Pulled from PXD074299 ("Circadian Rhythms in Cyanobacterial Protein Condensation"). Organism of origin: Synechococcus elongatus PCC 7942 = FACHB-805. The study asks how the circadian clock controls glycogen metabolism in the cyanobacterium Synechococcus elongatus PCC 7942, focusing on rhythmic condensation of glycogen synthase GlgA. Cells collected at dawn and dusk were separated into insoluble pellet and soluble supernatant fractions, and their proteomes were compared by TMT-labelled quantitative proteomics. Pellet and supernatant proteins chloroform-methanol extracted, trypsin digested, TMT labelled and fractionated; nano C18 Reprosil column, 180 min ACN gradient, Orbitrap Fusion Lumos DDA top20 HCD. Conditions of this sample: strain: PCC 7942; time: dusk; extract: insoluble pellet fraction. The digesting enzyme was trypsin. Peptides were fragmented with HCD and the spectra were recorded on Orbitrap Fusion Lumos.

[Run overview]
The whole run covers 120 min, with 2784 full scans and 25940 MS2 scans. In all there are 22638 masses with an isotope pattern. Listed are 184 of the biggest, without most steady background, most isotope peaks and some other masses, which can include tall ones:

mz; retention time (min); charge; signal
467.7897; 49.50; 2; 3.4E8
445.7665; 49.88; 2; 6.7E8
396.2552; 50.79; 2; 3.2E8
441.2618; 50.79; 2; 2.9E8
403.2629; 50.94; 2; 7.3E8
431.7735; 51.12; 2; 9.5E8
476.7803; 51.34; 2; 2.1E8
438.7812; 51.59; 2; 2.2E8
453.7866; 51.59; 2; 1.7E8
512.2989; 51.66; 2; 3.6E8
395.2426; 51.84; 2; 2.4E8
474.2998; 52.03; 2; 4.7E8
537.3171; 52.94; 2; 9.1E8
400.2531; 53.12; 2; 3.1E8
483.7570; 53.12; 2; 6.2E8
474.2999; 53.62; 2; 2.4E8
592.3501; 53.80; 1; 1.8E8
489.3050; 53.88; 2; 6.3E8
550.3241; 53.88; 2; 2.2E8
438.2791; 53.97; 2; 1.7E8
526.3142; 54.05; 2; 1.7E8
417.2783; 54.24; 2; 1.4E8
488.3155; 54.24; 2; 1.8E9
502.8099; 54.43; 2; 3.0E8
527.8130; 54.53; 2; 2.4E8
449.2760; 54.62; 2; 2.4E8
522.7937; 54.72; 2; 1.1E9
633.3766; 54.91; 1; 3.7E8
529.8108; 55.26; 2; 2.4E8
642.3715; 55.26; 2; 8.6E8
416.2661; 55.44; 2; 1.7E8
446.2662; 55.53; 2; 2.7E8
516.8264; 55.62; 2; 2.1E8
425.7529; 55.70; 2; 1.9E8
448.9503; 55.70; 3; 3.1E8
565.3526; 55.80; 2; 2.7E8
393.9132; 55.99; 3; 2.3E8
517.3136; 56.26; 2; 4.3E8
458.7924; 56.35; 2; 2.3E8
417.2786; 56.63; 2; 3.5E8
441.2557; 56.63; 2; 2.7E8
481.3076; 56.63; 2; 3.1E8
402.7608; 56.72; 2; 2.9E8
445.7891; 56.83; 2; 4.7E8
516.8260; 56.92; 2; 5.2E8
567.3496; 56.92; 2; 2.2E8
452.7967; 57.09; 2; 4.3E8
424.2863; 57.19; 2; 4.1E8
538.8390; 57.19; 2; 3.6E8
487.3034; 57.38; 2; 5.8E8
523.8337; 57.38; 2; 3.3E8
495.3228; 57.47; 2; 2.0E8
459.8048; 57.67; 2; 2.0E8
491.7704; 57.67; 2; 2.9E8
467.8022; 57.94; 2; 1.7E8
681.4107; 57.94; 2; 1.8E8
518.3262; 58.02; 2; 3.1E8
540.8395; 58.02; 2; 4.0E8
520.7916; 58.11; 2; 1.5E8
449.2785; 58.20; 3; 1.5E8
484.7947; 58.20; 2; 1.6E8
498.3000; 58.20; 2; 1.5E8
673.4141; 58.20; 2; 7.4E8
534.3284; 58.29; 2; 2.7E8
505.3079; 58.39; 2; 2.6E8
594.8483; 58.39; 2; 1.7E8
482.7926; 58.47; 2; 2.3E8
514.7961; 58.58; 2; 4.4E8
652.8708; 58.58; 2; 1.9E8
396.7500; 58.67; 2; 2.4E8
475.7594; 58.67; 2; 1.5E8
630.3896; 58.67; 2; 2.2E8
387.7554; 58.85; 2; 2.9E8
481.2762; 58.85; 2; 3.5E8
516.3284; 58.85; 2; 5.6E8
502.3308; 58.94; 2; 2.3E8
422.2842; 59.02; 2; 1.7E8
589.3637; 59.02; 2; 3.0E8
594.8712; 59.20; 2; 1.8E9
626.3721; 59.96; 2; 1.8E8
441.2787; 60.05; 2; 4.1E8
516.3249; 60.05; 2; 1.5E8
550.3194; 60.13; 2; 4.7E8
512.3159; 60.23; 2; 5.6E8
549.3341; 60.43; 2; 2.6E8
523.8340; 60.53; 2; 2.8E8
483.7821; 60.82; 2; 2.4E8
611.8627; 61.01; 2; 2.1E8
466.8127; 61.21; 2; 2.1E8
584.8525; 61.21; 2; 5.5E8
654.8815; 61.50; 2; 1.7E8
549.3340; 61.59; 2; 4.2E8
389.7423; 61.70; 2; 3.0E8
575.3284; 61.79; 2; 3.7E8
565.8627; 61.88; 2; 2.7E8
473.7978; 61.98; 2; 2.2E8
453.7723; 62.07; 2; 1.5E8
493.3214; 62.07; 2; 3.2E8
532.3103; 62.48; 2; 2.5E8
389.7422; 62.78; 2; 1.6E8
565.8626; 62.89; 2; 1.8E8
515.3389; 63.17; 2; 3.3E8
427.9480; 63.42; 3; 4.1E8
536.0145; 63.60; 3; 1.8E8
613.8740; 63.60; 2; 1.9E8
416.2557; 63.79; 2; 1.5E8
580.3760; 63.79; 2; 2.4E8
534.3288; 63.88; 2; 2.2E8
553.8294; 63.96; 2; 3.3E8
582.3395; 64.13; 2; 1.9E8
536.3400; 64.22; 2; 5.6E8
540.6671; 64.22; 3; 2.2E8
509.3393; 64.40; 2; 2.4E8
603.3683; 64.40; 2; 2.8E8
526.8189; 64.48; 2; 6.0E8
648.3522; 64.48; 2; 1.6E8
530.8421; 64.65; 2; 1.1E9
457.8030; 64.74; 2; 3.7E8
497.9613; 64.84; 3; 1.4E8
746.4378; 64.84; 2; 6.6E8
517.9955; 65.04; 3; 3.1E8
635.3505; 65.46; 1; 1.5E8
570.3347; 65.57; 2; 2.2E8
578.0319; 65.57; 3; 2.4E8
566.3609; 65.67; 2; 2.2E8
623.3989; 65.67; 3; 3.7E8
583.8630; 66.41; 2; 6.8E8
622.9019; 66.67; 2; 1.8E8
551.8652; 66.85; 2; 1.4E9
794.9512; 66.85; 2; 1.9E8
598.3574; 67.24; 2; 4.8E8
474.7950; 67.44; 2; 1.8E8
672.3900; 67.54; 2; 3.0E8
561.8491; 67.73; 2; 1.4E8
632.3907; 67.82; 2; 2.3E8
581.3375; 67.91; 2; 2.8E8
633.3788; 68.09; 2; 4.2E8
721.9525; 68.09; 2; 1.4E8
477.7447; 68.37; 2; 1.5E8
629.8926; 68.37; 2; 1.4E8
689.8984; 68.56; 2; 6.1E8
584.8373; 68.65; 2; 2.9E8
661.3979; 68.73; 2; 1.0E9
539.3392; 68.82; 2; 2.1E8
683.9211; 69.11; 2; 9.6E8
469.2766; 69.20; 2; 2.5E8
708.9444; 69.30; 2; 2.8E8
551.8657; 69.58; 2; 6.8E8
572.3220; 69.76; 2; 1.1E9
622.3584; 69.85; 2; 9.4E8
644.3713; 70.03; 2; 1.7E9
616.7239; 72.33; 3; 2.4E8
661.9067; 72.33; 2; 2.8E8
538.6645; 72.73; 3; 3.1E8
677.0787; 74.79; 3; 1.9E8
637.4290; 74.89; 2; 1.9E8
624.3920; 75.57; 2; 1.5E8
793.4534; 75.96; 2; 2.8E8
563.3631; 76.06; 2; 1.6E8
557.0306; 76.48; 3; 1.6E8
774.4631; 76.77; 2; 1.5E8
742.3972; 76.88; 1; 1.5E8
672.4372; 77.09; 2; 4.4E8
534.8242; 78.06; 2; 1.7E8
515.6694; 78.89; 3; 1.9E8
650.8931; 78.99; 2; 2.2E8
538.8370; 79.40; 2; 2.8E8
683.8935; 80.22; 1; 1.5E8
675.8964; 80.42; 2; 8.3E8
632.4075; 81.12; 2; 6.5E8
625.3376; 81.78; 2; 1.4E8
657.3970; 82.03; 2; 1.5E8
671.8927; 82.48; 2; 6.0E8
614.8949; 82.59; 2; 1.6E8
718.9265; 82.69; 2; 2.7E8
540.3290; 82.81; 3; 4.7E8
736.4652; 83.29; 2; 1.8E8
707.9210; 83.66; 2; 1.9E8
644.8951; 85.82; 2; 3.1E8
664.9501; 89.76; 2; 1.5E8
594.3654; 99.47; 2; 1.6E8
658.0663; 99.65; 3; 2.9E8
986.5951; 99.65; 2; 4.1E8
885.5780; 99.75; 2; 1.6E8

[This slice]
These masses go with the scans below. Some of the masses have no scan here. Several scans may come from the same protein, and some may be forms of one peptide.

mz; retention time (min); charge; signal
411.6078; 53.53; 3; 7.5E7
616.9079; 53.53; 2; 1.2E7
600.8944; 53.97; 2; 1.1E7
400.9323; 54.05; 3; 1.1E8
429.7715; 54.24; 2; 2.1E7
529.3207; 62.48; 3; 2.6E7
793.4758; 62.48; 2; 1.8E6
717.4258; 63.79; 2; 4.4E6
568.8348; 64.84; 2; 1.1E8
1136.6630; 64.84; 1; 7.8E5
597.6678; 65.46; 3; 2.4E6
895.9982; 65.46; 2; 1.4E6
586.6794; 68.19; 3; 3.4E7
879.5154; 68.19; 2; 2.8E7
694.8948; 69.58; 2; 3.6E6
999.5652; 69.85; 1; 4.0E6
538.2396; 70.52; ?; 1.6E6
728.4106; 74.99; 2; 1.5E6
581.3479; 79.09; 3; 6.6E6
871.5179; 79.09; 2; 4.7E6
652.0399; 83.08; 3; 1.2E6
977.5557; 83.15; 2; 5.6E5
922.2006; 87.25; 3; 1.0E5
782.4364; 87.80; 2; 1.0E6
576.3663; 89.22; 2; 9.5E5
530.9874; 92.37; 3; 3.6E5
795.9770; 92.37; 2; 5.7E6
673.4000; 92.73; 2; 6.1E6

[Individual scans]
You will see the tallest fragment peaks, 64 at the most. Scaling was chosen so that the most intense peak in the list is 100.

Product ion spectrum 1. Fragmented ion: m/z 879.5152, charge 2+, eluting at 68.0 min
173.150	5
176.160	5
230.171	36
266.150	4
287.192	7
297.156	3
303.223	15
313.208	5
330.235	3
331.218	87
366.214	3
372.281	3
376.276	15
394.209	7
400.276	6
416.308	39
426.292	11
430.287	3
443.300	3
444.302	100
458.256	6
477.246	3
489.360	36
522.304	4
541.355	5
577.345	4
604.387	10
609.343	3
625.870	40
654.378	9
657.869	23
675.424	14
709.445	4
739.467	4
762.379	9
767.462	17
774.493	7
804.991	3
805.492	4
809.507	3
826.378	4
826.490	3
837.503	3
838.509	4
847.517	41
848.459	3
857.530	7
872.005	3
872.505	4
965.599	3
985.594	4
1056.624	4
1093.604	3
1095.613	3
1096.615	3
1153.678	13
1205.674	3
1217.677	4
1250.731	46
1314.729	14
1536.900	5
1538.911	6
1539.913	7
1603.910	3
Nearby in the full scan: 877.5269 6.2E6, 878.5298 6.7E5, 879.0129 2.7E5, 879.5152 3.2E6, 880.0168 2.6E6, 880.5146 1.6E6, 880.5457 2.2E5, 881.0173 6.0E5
Likeliest peptide: (tmt)-TIPPAQM(ox)VADLK(tmt), probability 99%
Protein: Bicarbonate transport ATP-binding protein CmpC (cmpC, Q55107)
Assignments:
- 230.17: cleaved tag
- 266.15: int PPA
- 297.16: int PAQ
- 303.22: a1
- 331.22: b1
- 376.28: y1
- 394.21: int PPAQ
- 416.31: a2
- 426.29: b2-H2O
- 444.30: b2
- 489.36: y2
- 541.36: b3
- 577.35: y9-CH4SO^2
- 604.39: y3
- 609.34: y9^2
- 625.87: y10-CH4SO^2
- 657.87: y10^2
- 675.42: y4
- 709.45: b5
- 774.49: y5
- 809.51: a6
- 837.50: b6
- 847.52: precursor-CH4SO^2
- 857.53: y6-CH4SO
- 985.59: y7-CH4SO
- 1056.62: y8-CH4SO
- 1153.68: y9-CH4SO
- 1205.67: b10-CH4SO
- 1217.68: y9
- 1250.73: y10-CH4SO
- 1314.73: y10

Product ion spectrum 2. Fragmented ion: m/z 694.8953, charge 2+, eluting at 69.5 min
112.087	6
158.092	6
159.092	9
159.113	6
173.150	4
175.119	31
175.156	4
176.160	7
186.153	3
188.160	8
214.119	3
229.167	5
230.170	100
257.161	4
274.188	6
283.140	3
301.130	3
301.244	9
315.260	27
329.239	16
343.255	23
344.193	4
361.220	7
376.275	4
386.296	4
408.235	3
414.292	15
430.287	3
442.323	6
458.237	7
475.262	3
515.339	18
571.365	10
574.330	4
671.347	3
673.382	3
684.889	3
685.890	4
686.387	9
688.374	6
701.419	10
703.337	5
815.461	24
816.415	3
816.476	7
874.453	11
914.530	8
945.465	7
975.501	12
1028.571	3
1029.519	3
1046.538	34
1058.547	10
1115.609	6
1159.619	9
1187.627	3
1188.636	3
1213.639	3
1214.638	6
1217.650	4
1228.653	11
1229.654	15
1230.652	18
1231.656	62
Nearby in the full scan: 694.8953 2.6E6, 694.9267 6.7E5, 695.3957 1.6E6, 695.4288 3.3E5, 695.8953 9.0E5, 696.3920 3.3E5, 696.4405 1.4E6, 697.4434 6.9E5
Likeliest peptide: (tmt)-IATWNVNSVR, probability 99%
Protein: Exodeoxyribonuclease III (Synpcc7942_2607, Q31JY2)
Assignments:
- 112.09: imm. R-NH3
- 158.09: y1-NH3
- 159.09: imm. W
- 175.12: y1
- 214.12: int NV
- 230.17: cleaved tag
- 257.16: y2-NH3
- 274.19: y2
- 301.13: int WN
- 315.26: a1
- 343.26: b1
- 344.19: y3-NH3
- 361.22: y3
- 386.30: a2
- 414.29: b2
- 458.24: y4-NH3
- 475.26: y4
- 515.34: b3
- 574.33: y5
- 671.35: y6-NH3
- 685.89: precursor-H2O^2
- 686.39: precursor-NH3^2
- 688.37: y6
- 701.42: b4
- 815.46: b5
- 816.48: b5 M+1
- 874.45: y7
- 914.53: b6
- 975.50: y8
- 1028.57: b7
- 1029.52: y9-NH3
- 1046.54: y9
- 1115.61: b8

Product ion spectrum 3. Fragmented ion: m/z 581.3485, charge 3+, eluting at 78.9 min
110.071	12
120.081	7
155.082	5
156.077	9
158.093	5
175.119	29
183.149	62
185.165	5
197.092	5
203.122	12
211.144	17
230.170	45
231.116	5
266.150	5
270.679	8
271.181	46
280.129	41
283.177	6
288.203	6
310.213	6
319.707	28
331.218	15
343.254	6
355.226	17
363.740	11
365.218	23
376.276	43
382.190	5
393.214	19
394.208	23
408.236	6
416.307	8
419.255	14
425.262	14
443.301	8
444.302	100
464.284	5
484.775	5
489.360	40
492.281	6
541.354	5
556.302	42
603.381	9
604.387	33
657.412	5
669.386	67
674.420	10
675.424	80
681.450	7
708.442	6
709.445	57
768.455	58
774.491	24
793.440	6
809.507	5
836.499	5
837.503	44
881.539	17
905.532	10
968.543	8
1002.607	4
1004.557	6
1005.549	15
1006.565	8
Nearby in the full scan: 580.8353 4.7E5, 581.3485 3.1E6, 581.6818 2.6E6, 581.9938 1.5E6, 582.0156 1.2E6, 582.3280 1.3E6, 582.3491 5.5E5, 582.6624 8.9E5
Against scan 1, this peptide measures about 15.99 Da lighter. Shared peaks include that scan's b3, b5, b6, y1, y2, y3, y4 and y5.
Likeliest peptide: (tmt)-TIPPAQMVADLK(tmt), probability 99%
Protein: Bicarbonate transport ATP-binding protein CmpC (cmpC, Q55107)
Assignments:
- 230.17: cleaved tag
- 266.15: int PPA
- 331.22: b1
- 376.28: y1
- 394.21: int PPAQ
- 416.31: a2
- 444.30: b2
- 489.36: y2
- 541.35: b3
- 604.39: y3
- 657.41: y4-H2O
- 675.42: y4
- 681.45: a5
- 709.45: b5
- 774.49: y5
- 809.51: a6
- 837.50: b6
- 905.53: y6
- 968.54: b7

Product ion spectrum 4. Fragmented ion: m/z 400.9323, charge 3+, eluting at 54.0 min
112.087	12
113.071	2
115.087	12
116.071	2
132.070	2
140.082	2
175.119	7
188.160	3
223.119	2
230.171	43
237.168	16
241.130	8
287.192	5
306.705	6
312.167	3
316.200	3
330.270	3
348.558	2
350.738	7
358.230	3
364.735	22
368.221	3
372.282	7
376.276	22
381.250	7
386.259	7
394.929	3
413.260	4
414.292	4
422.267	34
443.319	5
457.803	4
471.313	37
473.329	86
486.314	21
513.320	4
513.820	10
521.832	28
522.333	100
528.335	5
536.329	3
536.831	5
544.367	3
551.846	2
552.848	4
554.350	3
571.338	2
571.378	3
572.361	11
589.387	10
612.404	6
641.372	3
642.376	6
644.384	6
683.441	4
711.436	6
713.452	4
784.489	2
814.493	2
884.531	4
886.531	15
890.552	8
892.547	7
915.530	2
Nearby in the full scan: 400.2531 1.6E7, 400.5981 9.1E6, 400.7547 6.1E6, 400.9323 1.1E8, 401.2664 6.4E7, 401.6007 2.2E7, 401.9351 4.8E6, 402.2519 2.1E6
Likeliest peptide: (tmt)-GLATRPK(tmt), probability 99%
Protein: Bicarbonate transport ATP-binding protein CmpC (cmpC, Q55107)
Assignments:
- 112.09: imm. R-NH3
- 230.17: cleaved tag
- 237.17: y2^2
- 287.19: b1
- 306.71: y3-NH3^2
- 364.74: b5^2
- 372.28: a2
- 376.28: y1
- 394.93: precursor-H2O^3
- 413.26: b6^2
- 443.32: a3
- 457.80: y6^2
- 471.31: b3
- 473.33: y2
- 544.37: a4
- 554.35: b4-H2O
- 572.36: b4
- 612.40: y3-NH3
- 711.44: b5-NH3
- 713.45: y4-NH3
- 784.49: y5-NH3

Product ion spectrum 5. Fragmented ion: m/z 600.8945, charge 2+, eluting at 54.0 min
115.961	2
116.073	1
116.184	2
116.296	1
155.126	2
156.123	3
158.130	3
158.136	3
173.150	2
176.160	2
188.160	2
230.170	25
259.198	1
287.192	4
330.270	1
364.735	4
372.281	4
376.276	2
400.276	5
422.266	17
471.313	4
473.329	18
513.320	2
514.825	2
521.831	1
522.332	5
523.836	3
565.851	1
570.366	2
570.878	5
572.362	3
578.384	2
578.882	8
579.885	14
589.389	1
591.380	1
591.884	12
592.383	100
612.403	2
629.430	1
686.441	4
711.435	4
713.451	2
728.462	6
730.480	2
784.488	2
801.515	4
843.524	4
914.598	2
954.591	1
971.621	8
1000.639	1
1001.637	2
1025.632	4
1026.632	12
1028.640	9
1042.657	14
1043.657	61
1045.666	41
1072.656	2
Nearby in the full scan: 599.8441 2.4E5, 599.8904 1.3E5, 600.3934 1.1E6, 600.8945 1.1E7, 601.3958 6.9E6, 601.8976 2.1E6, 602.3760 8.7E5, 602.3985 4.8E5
Same neutral mass as scan 4, in a different charge state and at about the same time. The peaks in common include scan 4's b1, b3, b4, b5^2, y1 and y2.
Likeliest peptide: (tmt)-GLATRPK(tmt), probability 99%
Protein: Bicarbonate transport ATP-binding protein CmpC (cmpC, Q55107)
Assignments:
- 230.17: cleaved tag
- 259.20: a1
- 287.19: b1
- 364.74: b5^2
- 372.28: a2
- 376.28: y1
- 400.28: b2
- 471.31: b3
- 473.33: y2
- 572.36: b4
- 592.38: precursor-NH3^2
- 612.40: y3-NH3
- 629.43: y3
- 711.44: b5-NH3
- 713.45: y4-NH3
- 728.46: b5
- 730.48: y4
- 784.49: y5-NH3
- 801.52: y5
- 914.60: y6

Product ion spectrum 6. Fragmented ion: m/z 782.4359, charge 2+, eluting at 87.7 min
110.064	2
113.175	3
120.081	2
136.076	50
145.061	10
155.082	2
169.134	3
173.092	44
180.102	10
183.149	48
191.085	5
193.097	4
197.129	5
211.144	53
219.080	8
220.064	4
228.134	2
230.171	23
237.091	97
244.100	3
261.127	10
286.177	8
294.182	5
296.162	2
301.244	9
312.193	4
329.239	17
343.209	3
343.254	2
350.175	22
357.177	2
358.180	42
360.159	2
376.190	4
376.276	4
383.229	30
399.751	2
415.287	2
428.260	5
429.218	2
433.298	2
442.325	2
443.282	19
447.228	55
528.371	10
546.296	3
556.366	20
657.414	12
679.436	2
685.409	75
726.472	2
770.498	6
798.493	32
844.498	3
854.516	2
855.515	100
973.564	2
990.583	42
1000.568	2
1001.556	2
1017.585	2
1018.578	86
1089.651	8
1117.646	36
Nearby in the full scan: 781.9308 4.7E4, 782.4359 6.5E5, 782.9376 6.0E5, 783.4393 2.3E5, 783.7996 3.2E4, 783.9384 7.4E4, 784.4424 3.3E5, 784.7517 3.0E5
Likeliest peptide: (tmt)-VNLEIGYVPLM(ox)A, probability 99%
Protein: Bicarbonate transport ATP-binding protein CmpC (cmpC, Q55107)
Assignments:
- 136.08: imm. Y
- 169.13: int VP-CO
- 173.09: y2-CH4SO
- 183.15: int PL-CO
- 197.13: int VP
- 211.14: int PL
- 219.08: y2-H2O
- 228.13: int NL
- 230.17: cleaved tag
- 237.09: y2
- 261.13: int LM(ox)
- 286.18: y3-CH4SO
- 301.24: a1
- 329.24: b1
- 350.18: y3
- 357.18: int NLE
- 358.18: int PLM(ox)
- 383.23: y4-CH4SO
- 415.29: a2
- 429.22: y4-H2O
- 443.28: b2
- 447.23: y4
- 528.37: a3
- 546.30: y5
- 556.37: b3
- 657.41: a4
- 685.41: b4
- 770.50: a5
- 798.49: b5
- 855.52: b6
- 990.58: a7
- 1000.57: b7-H2O
- 1001.56: b7-NH3
- 1018.58: b7
- 1089.65: a8
- 1117.65: b8

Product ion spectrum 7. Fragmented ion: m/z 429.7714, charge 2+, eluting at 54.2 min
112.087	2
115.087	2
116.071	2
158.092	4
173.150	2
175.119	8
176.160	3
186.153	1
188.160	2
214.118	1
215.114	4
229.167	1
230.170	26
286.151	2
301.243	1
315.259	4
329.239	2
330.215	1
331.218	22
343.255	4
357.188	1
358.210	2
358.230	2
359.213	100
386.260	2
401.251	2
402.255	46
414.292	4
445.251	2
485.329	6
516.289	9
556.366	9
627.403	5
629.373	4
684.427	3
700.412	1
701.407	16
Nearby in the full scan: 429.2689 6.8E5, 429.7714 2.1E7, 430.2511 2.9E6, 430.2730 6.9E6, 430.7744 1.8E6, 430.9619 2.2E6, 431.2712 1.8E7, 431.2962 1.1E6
Likeliest peptide: (tmt)-IAAAAGR, probability 99%
Protein: Arginine biosynthesis bifunctional protein ArgJ (argJ, Q5MZY1)
Assignments:
- 112.09: imm. R-NH3
- 158.09: y1-NH3
- 175.12: y1
- 214.12: int AAA
- 215.11: y2-NH3
- 230.17: cleaved tag
- 286.15: y3-NH3
- 315.26: a1
- 343.26: b1
- 357.19: y4-NH3
- 414.29: b2
- 445.25: y5
- 485.33: b3
- 516.29: y6
- 556.37: b4
- 627.40: b5
- 684.43: b6

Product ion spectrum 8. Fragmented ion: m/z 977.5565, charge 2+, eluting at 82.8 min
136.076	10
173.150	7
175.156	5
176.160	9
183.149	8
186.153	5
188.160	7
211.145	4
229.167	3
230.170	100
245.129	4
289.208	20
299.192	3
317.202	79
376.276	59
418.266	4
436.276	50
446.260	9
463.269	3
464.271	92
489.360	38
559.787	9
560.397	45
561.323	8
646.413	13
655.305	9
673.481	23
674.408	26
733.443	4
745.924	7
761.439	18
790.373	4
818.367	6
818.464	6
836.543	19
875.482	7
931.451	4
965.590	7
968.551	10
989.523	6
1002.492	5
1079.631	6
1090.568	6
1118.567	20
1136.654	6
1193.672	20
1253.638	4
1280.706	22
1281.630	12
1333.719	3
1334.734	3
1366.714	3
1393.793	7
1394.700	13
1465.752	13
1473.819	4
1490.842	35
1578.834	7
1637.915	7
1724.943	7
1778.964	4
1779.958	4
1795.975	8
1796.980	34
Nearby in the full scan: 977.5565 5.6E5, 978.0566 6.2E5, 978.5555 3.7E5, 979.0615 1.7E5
Likeliest peptide: (tmt)-SFPLSGGNEYLALK(tmt), probability 99%
Protein: Bicarbonate transport ATP-binding protein CmpC (cmpC, Q55107)
Assignments:
- 136.08: imm. Y
- 183.15: int PL-CO
- 211.15: int PL
- 230.17: cleaved tag
- 245.13: int FP
- 289.21: a1
- 317.20: b1
- 376.28: y1
- 436.28: a2
- 446.26: b2-H2O
- 464.27: b2
- 489.36: y2
- 560.40: y3
- 561.32: b3
- 646.41: a4
- 673.48: y4
- 674.41: b4
- 733.44: a5
- 745.92: y12^2
- 761.44: b5
- 818.46: b6
- 836.54: y5
- 875.48: b7
- 965.59: y6
- 968.55: precursor-H2O^2
- 989.52: b8
- 1079.63: y7
- 1090.57: a9
- 1118.57: b9
- 1136.65: y8
- 1193.67: y9
- 1253.64: a10
- 1280.71: y10
- 1281.63: b10
- 1393.79: y11
- 1465.75: b12
- 1473.82: y12-NH3
- 1490.84: y12
- 1578.83: b13
- 1637.92: y13

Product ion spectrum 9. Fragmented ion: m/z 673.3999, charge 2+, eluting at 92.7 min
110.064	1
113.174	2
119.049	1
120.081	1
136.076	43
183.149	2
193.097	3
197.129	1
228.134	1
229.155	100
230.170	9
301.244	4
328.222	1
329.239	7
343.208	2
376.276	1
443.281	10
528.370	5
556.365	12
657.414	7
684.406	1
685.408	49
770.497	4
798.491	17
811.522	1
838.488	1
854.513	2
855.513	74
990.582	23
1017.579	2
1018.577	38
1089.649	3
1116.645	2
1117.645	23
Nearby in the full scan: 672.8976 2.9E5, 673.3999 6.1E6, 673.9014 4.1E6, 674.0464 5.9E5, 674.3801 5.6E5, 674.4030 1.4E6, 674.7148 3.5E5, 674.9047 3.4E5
Compared with scan 6, this peptide measures about 218.07 Da lighter. Shared peaks include scan 6's b1, b2, b3, b4, b5, b6, b7 and b8. Shifted by that mass: scan 6's y4 to 229.16 (y2 here), y5 to 328.22 (y3 here).
Likeliest peptide: (tmt)-VNLEIGYVPL, probability 99%
Protein: Bicarbonate transport ATP-binding protein CmpC (cmpC, Q55107)
Assignments:
- 136.08: imm. Y
- 197.13: int VP
- 228.13: int NL
- 229.16: y2
- 230.17: cleaved tag
- 301.24: a1
- 328.22: y3
- 329.24: b1
- 443.28: b2
- 528.37: a3
- 556.37: b3
- 657.41: a4
- 685.41: b4
- 770.50: a5
- 798.49: b5
- 838.49: b6-NH3
- 855.51: b6
- 990.58: a7
- 1018.58: b7
- 1089.65: a8
- 1117.65: b8

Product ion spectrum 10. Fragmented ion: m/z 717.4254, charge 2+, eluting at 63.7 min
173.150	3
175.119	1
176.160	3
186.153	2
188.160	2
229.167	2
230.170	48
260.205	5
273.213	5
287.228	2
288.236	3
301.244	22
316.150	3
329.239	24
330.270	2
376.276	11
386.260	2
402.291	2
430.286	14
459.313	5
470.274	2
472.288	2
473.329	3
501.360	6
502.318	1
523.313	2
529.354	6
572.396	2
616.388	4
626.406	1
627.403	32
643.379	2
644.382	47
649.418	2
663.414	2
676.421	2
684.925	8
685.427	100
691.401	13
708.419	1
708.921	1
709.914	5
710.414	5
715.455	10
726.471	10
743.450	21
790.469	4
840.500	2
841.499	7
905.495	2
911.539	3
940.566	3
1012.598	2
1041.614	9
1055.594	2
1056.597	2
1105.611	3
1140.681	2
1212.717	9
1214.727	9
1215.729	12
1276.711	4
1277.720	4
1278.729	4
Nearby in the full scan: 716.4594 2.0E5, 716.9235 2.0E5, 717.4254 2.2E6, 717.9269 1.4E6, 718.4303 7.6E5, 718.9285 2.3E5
Likeliest peptide: (tmt)-VTVDVPAM(ox)K(tmt), probability 99%
Protein: Uncharacterized protein (Synpcc7942_1632, Q31MQ7)
Assignments:
- 230.17: cleaved tag
- 301.24: a1
- 316.15: int TVD
- 329.24: b1
- 376.28: y1
- 402.29: a2
- 430.29: b2
- 459.31: y2-CH4SO
- 501.36: a3
- 523.31: y2
- 529.35: b3
- 616.39: a4
- 627.40: y4-CH4SO
- 644.38: b4
- 685.43: precursor-CH4SO^2
- 691.40: y4
- 708.42: precursor-H2O^2
- 708.92: precursor-H2O^2 M+1
- 715.46: a5
- 726.47: y5-CH4SO
- 743.45: b5
- 790.47: y5
- 840.50: b6
- 841.50: y6-CH4SO
- 905.50: y6
- 911.54: b7
- 940.57: y7-CH4SO
- 1041.61: y8-CH4SO
- 1105.61: y8

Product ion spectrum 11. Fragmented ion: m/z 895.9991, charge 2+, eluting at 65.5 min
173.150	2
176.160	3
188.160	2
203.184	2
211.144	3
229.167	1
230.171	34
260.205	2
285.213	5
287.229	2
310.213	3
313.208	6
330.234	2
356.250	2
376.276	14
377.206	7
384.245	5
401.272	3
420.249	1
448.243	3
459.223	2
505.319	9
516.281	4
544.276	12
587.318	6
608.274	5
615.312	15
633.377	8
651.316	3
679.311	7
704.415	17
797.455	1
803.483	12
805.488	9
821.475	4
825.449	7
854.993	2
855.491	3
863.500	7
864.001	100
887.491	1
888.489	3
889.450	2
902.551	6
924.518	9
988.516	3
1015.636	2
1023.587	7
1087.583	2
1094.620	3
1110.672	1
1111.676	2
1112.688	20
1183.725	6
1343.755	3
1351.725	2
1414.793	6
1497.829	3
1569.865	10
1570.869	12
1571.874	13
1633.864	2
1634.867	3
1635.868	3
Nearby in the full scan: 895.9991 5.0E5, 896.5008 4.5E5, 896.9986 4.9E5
Likeliest peptide: (tmt)-M(ox)AC(cam)APLVVAQEK(tmt), probability 99%
Protein: Bicarbonate transport ATP-binding protein CmpC (cmpC, Q55107)
Assignments:
- 230.17: cleaved tag
- 310.21: int PLV
- 376.28: y1
- 377.21: b1
- 384.25: b2-CH4SO
- 420.25: a2
- 448.24: b2
- 505.32: y2
- 544.28: b3-CH4SO
- 608.27: b3
- 615.31: b4-CH4SO
- 633.38: y3
- 651.32: a4
- 679.31: b4
- 704.42: y4
- 803.48: y5
- 825.45: b6-CH4SO
- 864.00: precursor-CH4SO^2
- 887.49: precursor-NH3^2
- 889.45: b6
- 902.55: y6
- 924.52: b7-CH4SO
- 988.52: b7
- 1015.64: y7
- 1023.59: b8-CH4SO
- 1087.58: b8
- 1094.62: b9-CH4SO
- 1112.69: y8
- 1183.73: y9
- 1343.76: y10
- 1351.73: b11-CH4SO
- 1414.79: y11

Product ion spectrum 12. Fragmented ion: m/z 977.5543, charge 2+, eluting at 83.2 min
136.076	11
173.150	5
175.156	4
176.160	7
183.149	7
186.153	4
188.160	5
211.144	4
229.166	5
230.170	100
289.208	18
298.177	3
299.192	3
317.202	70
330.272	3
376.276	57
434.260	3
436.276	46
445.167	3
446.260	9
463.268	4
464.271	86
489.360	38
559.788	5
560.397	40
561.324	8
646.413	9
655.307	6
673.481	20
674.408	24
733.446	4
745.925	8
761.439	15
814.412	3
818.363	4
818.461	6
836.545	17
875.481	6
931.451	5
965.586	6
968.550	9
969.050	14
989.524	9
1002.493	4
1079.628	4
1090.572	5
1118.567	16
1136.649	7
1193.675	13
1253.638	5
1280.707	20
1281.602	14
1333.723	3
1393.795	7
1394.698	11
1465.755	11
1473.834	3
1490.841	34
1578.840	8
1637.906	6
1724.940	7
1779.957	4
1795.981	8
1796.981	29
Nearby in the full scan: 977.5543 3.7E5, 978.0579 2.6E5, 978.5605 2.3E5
The same precursor as scan 8 and at about the same time. Shared peaks include that scan's y7, y8, y9, y10, y11, y12, y12^2 and y13.
Likeliest peptide: (tmt)-SFPLSGGNEYLALK(tmt), probability 99%
Protein: Bicarbonate transport ATP-binding protein CmpC (cmpC, Q55107)
Assignments:
- 136.08: imm. Y
- 183.15: int PL-CO
- 211.14: int PL
- 230.17: cleaved tag
- 289.21: a1
- 298.18: int PLS
- 317.20: b1
- 376.28: y1
- 436.28: a2
- 446.26: b2-H2O
- 464.27: b2
- 489.36: y2
- 560.40: y3
- 561.32: b3
- 646.41: a4
- 673.48: y4
- 674.41: b4
- 733.45: a5
- 745.93: y12^2
- 761.44: b5
- 818.46: b6
- 836.55: y5
- 875.48: b7
- 965.59: y6
- 968.55: precursor-H2O^2
- 969.05: precursor-NH3^2
- 989.52: b8
- 1079.63: y7
- 1090.57: a9
- 1118.57: b9
- 1136.65: y8
- 1193.68: y9
- 1280.71: y10
- 1393.80: y11
- 1465.76: b12
- 1490.84: y12
- 1578.84: b13
- 1637.91: y13

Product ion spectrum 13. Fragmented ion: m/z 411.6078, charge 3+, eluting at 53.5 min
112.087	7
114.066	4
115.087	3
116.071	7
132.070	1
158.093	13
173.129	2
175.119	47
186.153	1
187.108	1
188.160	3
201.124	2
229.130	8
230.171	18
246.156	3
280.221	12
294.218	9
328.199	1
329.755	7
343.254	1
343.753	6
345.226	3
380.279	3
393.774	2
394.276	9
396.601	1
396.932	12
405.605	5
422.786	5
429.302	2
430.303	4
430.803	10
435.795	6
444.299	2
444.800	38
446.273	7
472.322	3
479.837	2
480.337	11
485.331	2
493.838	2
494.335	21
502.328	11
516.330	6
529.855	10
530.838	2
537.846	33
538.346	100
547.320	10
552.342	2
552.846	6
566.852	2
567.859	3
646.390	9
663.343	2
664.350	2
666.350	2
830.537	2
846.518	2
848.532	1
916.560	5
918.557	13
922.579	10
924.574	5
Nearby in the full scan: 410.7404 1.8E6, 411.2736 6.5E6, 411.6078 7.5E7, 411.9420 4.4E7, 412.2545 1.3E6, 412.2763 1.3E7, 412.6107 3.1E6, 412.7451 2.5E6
Likeliest peptide: (tmt)-K(tmt)VTTVAR, probability 99%
Protein: Bicarbonate transport ATP-binding protein CmpC (cmpC, Q55107)
Assignments:
- 112.09: imm. R-NH3
- 158.09: y1-NH3
- 175.12: y1
- 229.13: y2-NH3
- 230.17: cleaved tag
- 246.16: y2
- 294.22: b1^2
- 328.20: y3-NH3
- 343.75: b2^2
- 345.23: y3
- 394.28: b3^2
- 405.61: precursor-H2O^3
- 435.80: b4-H2O^2
- 444.80: b4^2
- 446.27: y4
- 485.33: b5-H2O^2
- 494.34: b5^2
- 529.86: b6^2
- 547.32: y5
- 646.39: y6

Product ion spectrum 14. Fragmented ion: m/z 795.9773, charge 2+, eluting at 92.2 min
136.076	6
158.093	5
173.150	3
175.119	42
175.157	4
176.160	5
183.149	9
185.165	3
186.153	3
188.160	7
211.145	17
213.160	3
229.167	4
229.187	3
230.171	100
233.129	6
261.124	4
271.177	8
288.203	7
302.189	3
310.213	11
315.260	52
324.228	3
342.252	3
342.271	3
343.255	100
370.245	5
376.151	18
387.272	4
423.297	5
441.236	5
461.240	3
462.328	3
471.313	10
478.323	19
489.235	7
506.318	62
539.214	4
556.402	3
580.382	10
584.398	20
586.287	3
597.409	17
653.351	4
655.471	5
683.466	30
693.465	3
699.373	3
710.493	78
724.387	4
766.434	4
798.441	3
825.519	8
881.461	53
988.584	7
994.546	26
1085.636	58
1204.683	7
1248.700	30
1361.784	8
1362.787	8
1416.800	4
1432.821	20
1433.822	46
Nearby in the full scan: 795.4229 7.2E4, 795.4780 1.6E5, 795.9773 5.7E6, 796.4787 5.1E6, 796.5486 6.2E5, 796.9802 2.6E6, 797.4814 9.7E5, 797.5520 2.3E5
Likeliest peptide: (tmt)-LYPYDLPLVLR, probability 99%
Protein: ABC-type quaternary amine transporter (Synpcc7942_1406, Q31ND3)
Assignments:
- 136.08: imm. Y
- 158.09: y1-NH3
- 175.12: y1
- 183.15: int LP-CO
- 185.17: int LV-CO
- 211.15: int LP
- 213.16: int LV
- 230.17: cleaved tag
- 233.13: int YP-CO
- 261.12: int YP
- 271.18: y2-NH3
- 288.20: y2
- 310.21: int PLV
- 315.26: a1
- 324.23: int LPL
- 343.26: b1
- 370.25: y3-NH3
- 376.15: int PYD
- 387.27: y3
- 423.30: int LPLV
- 478.32: a2
- 489.24: int PYDL
- 506.32: b2
- 539.21: int YPYD
- 580.38: y5-NH3
- 586.29: int PYDLP
- 597.41: y5
- 693.47: y6-NH3
- 699.37: int PYDLPL
- 710.49: y6
- 766.43: b4
- 825.52: y7
- 881.46: b5
- 988.58: y8
- 994.55: b6
- 1085.64: y9
- 1204.68: b8
- 1248.70: y10

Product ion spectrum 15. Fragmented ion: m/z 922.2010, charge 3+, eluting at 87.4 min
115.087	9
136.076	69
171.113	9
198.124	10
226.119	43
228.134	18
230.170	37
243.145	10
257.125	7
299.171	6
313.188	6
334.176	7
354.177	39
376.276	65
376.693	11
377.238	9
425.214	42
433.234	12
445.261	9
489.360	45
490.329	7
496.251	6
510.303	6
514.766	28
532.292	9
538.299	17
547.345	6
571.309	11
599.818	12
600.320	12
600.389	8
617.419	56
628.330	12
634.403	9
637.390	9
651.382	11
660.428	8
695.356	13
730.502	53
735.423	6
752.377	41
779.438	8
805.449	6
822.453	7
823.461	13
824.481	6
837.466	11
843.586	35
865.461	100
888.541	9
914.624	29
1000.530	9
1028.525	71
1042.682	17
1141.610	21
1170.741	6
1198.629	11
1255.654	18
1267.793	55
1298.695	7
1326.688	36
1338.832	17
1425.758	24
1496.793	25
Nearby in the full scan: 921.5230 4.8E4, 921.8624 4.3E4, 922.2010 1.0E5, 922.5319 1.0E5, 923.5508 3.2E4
Likeliest peptide: (tmt)-SQSYGLYLGGAVAPQQALLQIK(tmt) at M+1, probability 99%
Protein: WYL domain-containing protein (Synpcc7942_2278, Q31KW1)
Assignments:
- 136.08: imm. Y
- 171.11: int GL
- 198.12: int PQ-CO
- 226.12: int PQ
- 228.13: int LGG
- 230.17: cleaved tag
- 257.13: int QQ
- 299.17: int LGGA
- 313.19: int QAL
- 334.18: int YGL
- 354.18: int PQQ
- 376.28: y1
- 425.21: int APQQ
- 445.26: b2
- 489.36: y2
- 532.29: b3
- 538.30: int PQQAL
- 600.39: y3-NH3
- 617.42: y3
- 634.40: y9^2
- 651.38: int PQQALL
- 695.36: b4
- 730.50: y4
- 752.38: b5
- 837.47: a6
- 843.59: y5
- 865.46: b6
- 914.62: y6
- 1000.53: a7
- 1028.53: b7
- 1042.68: y7
- 1141.61: b8
- 1170.74: y8
- 1198.63: b9
- 1255.65: b10
- 1267.79: y9
- 1298.70: a11
- 1326.69: b11
- 1338.83: y10
- 1425.76: b12
- 1496.79: b13

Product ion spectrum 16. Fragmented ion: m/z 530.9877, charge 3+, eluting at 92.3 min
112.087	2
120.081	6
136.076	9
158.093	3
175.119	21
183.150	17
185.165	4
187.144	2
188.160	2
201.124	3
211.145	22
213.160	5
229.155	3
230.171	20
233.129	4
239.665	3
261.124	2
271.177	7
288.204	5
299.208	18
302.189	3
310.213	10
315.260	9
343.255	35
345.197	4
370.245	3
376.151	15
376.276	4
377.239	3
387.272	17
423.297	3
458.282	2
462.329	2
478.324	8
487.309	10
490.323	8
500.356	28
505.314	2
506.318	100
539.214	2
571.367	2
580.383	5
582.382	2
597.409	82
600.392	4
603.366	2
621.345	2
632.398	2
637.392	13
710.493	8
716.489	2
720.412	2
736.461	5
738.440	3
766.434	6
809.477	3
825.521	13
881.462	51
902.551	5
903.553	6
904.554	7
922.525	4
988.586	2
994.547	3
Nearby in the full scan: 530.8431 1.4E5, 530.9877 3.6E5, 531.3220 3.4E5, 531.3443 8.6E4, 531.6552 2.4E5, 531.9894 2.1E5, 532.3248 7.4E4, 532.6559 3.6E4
The same neutral mass as scan 14, at another charge and at about the same time. Recurring here: that scan's b6, y1, y2, y3, y5, y6, y7 and y8.
Likeliest peptide: (tmt)-LYPYDLPLVLR, probability 99%
Protein: ABC-type quaternary amine transporter (Synpcc7942_1406, Q31ND3)
Assignments:
- 112.09: imm. R-NH3
- 136.08: imm. Y
- 158.09: y1-NH3
- 175.12: y1
- 183.15: int LP-CO
- 185.17: int LV-CO
- 211.15: int LP
- 213.16: int LV
- 230.17: cleaved tag
- 233.13: int YP-CO
- 261.12: int YP
- 271.18: y2-NH3
- 288.20: y2
- 299.21: y5^2
- 310.21: int PLV
- 315.26: a1
- 343.26: b1
- 370.25: y3-NH3
- 376.15: int PYD
- 387.27: y3
- 423.30: int LPLV
- 478.32: a2
- 500.36: y4
- 506.32: b2
- 539.21: int YPYD
- 580.38: y5-NH3
- 597.41: y5
- 603.37: b3
- 710.49: y6
- 738.44: a4
- 766.43: b4
- 825.52: y7
- 881.46: b5
- 988.59: y8
- 994.55: b6

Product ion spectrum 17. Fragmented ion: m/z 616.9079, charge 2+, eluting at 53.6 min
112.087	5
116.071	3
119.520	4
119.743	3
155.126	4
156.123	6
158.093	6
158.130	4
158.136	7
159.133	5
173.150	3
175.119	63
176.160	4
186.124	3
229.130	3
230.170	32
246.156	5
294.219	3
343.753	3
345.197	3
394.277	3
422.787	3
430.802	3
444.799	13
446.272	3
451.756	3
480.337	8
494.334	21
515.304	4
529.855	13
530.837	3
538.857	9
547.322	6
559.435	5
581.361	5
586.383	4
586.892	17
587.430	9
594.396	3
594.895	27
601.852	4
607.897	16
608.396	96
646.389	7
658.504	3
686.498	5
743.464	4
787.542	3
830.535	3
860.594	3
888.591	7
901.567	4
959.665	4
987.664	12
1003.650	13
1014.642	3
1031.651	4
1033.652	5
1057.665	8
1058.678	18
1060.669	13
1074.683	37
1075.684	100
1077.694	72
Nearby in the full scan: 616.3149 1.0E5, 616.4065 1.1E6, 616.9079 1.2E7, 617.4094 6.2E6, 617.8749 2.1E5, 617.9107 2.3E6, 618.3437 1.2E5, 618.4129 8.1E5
The same neutral mass as scan 13, at another charge and at about the same time. The peaks in common include scan 13's b4^2, b5^2, b6^2, y1, y2, y4, y5 and y6.
Likeliest peptide: (tmt)-K(tmt)VTTVAR, probability 99%
Protein: Bicarbonate transport ATP-binding protein CmpC (cmpC, Q55107)
Assignments:
- 112.09: imm. R-NH3
- 158.09: y1-NH3
- 175.12: y1
- 229.13: y2-NH3
- 230.17: cleaved tag
- 246.16: y2
- 444.80: b4^2
- 446.27: y4
- 494.33: b5^2
- 529.86: b6^2
- 547.32: y5
- 559.44: a1
- 587.43: b1
- 607.90: precursor-H2O^2
- 608.40: precursor-NH3^2
- 646.39: y6
- 658.50: a2
- 686.50: b2
- 787.54: b3
- 860.59: a4
- 888.59: b4
- 959.67: a5
- 987.66: b5

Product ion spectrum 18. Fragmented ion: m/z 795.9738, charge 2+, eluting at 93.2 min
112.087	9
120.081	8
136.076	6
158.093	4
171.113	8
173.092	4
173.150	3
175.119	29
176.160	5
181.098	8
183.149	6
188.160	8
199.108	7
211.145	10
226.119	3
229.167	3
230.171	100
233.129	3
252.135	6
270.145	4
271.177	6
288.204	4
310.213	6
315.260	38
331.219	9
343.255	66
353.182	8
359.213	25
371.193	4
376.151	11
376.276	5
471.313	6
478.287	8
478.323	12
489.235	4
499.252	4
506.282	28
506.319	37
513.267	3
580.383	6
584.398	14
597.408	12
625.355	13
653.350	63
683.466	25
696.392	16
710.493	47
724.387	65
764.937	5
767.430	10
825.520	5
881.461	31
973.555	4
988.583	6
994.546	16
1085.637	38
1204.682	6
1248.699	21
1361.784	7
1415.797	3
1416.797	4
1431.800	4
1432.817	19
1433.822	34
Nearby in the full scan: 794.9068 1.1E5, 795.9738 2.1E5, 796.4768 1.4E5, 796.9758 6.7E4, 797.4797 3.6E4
The same precursor as scan 14. Recurring here: scan 14's y1, y2, y5, y6, y7, y8, y9 and y10.
Likeliest peptide: (tmt)-LYPYDLPLVLR, probability 99%
Protein: ABC-type quaternary amine transporter (Synpcc7942_1406, Q31ND3)
Assignments:
- 112.09: imm. R-NH3
- 136.08: imm. Y
- 158.09: y1-NH3
- 175.12: y1
- 230.17: cleaved tag
- 271.18: y2-NH3
- 288.20: y2
- 310.21: int PLV
- 315.26: a1
- 343.26: b1
- 376.15: int PYD
- 478.32: a2
- 489.24: int PYDL
- 506.32: b2
- 580.38: y5-NH3
- 597.41: y5
- 710.49: y6
- 825.52: y7
- 881.46: b5
- 988.58: y8
- 994.55: b6
- 1085.64: y9
- 1204.68: b8
- 1248.70: y10

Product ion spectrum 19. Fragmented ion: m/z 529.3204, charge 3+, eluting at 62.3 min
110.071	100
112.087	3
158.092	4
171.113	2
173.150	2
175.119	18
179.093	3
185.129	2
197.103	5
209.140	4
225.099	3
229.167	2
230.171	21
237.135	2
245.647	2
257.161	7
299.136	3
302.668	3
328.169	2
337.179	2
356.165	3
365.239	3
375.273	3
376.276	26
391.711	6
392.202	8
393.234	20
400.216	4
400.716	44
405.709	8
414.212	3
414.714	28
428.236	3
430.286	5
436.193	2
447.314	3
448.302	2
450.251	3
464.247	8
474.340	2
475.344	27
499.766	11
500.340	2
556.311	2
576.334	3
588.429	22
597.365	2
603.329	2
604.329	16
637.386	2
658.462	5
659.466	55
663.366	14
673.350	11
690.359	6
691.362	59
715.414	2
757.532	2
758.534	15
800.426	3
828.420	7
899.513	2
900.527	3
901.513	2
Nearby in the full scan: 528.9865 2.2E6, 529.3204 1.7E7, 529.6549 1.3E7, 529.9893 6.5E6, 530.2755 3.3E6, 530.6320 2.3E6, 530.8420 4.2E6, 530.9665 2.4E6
Likeliest peptide: (tmt)-YPNSHVALVK(tmt), probability 99%
Protein: Bicarbonate transport ATP-binding protein CmpC (cmpC, Q55107)
Assignments:
- 110.07: imm. H
- 171.11: int VA
- 185.13: int AL
- 197.10: int SH-CO
- 209.14: int HV-CO
- 225.10: int SH
- 230.17: cleaved tag
- 237.14: int HV
- 299.14: int PNS
- 365.24: a1
- 376.28: y1
- 393.23: b1
- 405.71: b5-H2O^2
- 414.71: b5^2
- 436.19: int PNSH
- 448.30: y6^2
- 464.25: b6^2
- 475.34: y2
- 499.77: b7^2
- 556.31: b8^2
- 576.33: a3
- 588.43: y3
- 597.37: y9^2
- 604.33: b3
- 659.47: y4
- 663.37: a4
- 673.35: b4-H2O
- 691.36: b4
- 758.53: y5
- 800.43: a5
- 828.42: b5

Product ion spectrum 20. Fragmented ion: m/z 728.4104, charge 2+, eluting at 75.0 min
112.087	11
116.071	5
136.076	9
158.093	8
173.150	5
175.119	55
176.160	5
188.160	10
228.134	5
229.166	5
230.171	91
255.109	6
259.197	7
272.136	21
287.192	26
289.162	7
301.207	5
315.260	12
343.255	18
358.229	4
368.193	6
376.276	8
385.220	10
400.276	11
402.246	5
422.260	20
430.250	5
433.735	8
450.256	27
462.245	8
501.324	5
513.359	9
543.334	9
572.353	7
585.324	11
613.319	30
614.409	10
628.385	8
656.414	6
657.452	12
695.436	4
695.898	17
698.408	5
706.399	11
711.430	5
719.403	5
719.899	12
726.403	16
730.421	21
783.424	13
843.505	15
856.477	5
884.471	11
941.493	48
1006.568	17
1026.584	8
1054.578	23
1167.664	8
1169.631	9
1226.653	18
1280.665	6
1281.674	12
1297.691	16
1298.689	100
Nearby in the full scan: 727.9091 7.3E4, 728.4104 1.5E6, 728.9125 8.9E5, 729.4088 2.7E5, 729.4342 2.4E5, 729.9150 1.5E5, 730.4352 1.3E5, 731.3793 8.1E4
Likeliest peptide: (tmt)-GYYLGTGILNR, probability 99%
Protein: WYL domain-containing protein (Synpcc7942_2278, Q31KW1)
Assignments:
- 112.09: imm. R-NH3
- 136.08: imm. Y
- 158.09: y1-NH3
- 175.12: y1
- 228.13: int LN
- 230.17: cleaved tag
- 259.20: a1
- 272.14: y2-NH3
- 287.19: b1
- 289.16: y2
- 385.22: y3-NH3
- 402.25: y3
- 422.26: y8^2
- 450.26: b2
- 572.35: y5
- 585.32: y10^2
- 613.32: b3
- 698.41: a4
- 719.40: precursor-H2O^2
- 719.90: precursor-NH3^2
- 726.40: b4
- 730.42: y7
- 783.42: b5
- 843.51: y8
- 856.48: a6
- 884.47: b6
- 941.49: b7
- 1006.57: y9
- 1026.58: a8
- 1054.58: b8
- 1167.66: b9
- 1169.63: y10

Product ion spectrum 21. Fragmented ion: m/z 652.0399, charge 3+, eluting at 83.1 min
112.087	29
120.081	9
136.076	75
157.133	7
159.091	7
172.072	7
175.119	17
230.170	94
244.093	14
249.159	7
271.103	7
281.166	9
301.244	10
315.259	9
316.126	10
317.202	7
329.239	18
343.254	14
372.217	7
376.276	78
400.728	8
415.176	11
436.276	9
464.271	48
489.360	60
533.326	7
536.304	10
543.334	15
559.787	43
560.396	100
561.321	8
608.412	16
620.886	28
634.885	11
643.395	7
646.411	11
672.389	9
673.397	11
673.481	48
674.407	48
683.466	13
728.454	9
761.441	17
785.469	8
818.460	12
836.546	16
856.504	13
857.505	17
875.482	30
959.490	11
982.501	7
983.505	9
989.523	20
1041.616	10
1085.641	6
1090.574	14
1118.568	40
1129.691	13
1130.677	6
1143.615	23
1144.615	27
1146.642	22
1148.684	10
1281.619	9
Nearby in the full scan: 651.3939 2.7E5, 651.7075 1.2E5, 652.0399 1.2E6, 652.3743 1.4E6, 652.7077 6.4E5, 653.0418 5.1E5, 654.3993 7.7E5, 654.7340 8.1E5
The same neutral mass as scan 8, in a different charge state and at about the same time. Shared peaks include scan 8's b8, b9, b10, y1, y2, y3, y4 and y5.
Likeliest peptide: (tmt)-SFPLSGGNEYLALK(tmt), probability 99%
Protein: Bicarbonate transport ATP-binding protein CmpC (cmpC, Q55107)
Assignments:
- 120.08: imm. F
- 136.08: imm. Y
- 172.07: int GN
- 230.17: cleaved tag
- 244.09: int NE
- 316.13: int SGGN
- 317.20: b1
- 376.28: y1
- 436.28: a2
- 464.27: b2
- 489.36: y2
- 533.33: a3
- 560.40: y3
- 561.32: b3
- 646.41: a4
- 673.48: y4
- 674.41: b4
- 761.44: b5
- 818.46: b6
- 836.55: y5
- 875.48: b7
- 989.52: b8
- 1090.57: a9
- 1118.57: b9
- 1281.62: b10

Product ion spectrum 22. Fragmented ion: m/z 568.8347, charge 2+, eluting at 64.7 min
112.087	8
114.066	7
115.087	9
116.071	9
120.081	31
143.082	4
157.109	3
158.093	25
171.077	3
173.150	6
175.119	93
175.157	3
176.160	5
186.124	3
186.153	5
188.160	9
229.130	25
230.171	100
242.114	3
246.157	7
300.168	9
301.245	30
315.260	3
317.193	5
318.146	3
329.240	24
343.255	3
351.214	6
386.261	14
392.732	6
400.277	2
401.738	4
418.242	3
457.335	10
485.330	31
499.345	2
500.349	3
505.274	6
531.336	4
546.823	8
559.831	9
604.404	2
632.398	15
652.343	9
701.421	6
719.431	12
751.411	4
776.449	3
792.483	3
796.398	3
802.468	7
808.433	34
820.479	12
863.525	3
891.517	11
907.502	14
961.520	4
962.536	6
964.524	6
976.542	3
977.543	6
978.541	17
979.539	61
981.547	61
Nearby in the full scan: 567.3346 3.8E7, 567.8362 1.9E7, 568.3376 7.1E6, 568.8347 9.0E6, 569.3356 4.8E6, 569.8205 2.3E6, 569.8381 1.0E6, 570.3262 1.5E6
Likeliest peptide: (tmt)-VGVFSTAAR, probability 99%
Protein: Bicarbonate transport ATP-binding protein CmpC (cmpC, Q55107)
Assignments:
- 112.09: imm. R-NH3
- 115.09: int AA-CO
- 120.08: imm. F
- 143.08: int AA
- 157.11: y1-H2O
- 158.09: y1-NH3
- 175.12: y1
- 229.13: y2-NH3
- 230.17: cleaved tag
- 246.16: y2
- 300.17: y3-NH3
- 301.25: a1
- 317.19: y3
- 329.24: b1
- 386.26: b2
- 418.24: y4
- 457.34: a3
- 485.33: b3
- 505.27: y5
- 559.83: precursor-H2O^2
- 604.40: a4
- 632.40: b4
- 652.34: y6
- 701.42: b5-H2O
- 719.43: b5
- 751.41: y7
- 792.48: a6
- 802.47: b6-H2O
- 808.43: y8
- 820.48: b6
- 863.53: a7
- 891.52: b7

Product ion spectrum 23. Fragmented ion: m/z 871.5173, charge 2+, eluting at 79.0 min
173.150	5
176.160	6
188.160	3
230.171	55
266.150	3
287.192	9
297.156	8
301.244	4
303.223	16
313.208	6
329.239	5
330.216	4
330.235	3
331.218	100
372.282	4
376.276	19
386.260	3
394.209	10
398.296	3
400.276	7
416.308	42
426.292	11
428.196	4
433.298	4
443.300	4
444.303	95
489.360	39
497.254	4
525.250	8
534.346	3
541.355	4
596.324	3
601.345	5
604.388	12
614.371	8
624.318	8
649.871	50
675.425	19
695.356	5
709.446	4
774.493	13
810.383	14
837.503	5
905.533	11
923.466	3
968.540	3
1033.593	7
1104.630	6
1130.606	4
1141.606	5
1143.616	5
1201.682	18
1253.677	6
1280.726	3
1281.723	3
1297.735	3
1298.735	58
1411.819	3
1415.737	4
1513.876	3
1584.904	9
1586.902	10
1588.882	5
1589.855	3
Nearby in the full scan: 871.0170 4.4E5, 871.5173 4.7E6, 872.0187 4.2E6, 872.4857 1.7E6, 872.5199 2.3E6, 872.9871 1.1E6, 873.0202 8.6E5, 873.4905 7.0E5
The same neutral mass as scan 3, in a different charge state and at about the same time. Recurring here: scan 3's b6, b7, y1, y2, y3, y4, y5 and y6.
Likeliest peptide: (tmt)-TIPPAQMVADLK(tmt), probability 99%
Protein: Bicarbonate transport ATP-binding protein CmpC (cmpC, Q55107)
Assignments:
- 230.17: cleaved tag
- 266.15: int PPA
- 297.16: int PAQ
- 303.22: a1
- 331.22: b1
- 376.28: y1
- 394.21: int PPAQ
- 416.31: a2
- 426.29: b2-H2O
- 428.20: int PAQM
- 444.30: b2
- 489.36: y2
- 525.25: int PPAQM
- 541.36: b3
- 601.35: y9^2
- 604.39: y3
- 624.32: int PPAQMV
- 649.87: y10^2
- 675.43: y4
- 709.45: b5
- 774.49: y5
- 837.50: b6
- 905.53: y6
- 968.54: b7
- 1033.59: y7
- 1104.63: y8
- 1201.68: y9
- 1253.68: b10
- 1280.73: y10-H2O
- 1281.72: y10-H2O M+1
- 1298.74: y10
- 1411.82: y11

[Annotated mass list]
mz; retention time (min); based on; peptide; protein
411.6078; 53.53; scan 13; (tmt)-K(tmt)VTTVAR; cmpC
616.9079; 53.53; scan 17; (tmt)-K(tmt)VTTVAR; cmpC
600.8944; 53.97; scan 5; (tmt)-GLATRPK(tmt); cmpC
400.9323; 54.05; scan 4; (tmt)-GLATRPK(tmt); cmpC
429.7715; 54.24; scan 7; (tmt)-IAAAAGR; argJ
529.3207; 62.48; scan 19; (tmt)-YPNSHVALVK(tmt); cmpC
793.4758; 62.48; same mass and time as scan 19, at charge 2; (tmt)-YPNSHVALVK(tmt); cmpC
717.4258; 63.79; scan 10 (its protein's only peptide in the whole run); (tmt)-VTVDVPAM(ox)K(tmt); Uncharacterized protein (Q31MQ7) (rests on one peptide)
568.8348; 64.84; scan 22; (tmt)-VGVFSTAAR; cmpC
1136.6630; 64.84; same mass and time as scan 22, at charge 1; (tmt)-VGVFSTAAR; cmpC
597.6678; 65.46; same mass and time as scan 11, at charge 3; (tmt)-M(ox)AC(cam)APLVVAQEK(tmt); cmpC
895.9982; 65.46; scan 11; (tmt)-M(ox)AC(cam)APLVVAQEK(tmt); cmpC
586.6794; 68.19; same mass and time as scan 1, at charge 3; (tmt)-TIPPAQM(ox)VADLK(tmt); cmpC
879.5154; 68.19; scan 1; (tmt)-TIPPAQM(ox)VADLK(tmt); cmpC
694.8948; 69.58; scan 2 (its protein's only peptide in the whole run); (tmt)-IATWNVNSVR; Exodeoxyribonuclease III (Q31JY2) (rests on one peptide)
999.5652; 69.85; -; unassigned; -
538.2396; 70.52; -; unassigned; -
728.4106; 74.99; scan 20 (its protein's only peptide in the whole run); (tmt)-GYYLGTGILNR; WYL domain-containing protein (Q31KW1) (rests on one peptide)
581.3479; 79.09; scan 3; (tmt)-TIPPAQMVADLK(tmt); cmpC
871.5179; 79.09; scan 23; (tmt)-TIPPAQMVADLK(tmt); cmpC
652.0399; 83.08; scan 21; (tmt)-SFPLSGGNEYLALK(tmt); cmpC
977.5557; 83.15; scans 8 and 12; (tmt)-SFPLSGGNEYLALK(tmt); cmpC
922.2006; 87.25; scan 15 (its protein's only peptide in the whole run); (tmt)-SQSYGLYLGGAVAPQQALLQIK(tmt) at M+1; WYL domain-containing protein (Q31KW1) (rests on one peptide)
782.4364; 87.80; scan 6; (tmt)-VNLEIGYVPLM(ox)A; cmpC
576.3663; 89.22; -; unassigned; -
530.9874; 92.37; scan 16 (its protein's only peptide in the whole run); (tmt)-LYPYDLPLVLR; ABC-type quaternary amine transporter (Q31ND3) (rests on one peptide)
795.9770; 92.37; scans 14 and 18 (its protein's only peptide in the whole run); (tmt)-LYPYDLPLVLR; ABC-type quaternary amine transporter (Q31ND3) (rests on one peptide)
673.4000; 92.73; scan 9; (tmt)-VNLEIGYVPL; cmpC

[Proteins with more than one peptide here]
- Scans 1, 3, 4, 5, 6, 8, 9, 11, 12, 13, 17, 19, 21, 22 and 23: 9 peptides of Bicarbonate transport ATP-binding protein CmpC (cmpC, Q55107). These scans cover residues 13-26, 152-158, 267-273, 279-300, 432-443, 494-503 and 597-605 of its 663 residues.
- Scans 15 and 20: 2 peptides of WYL domain-containing protein (Synpcc7942_2278, Q31KW1). These scans cover residues 390-400 and 567-588 of its 715 residues.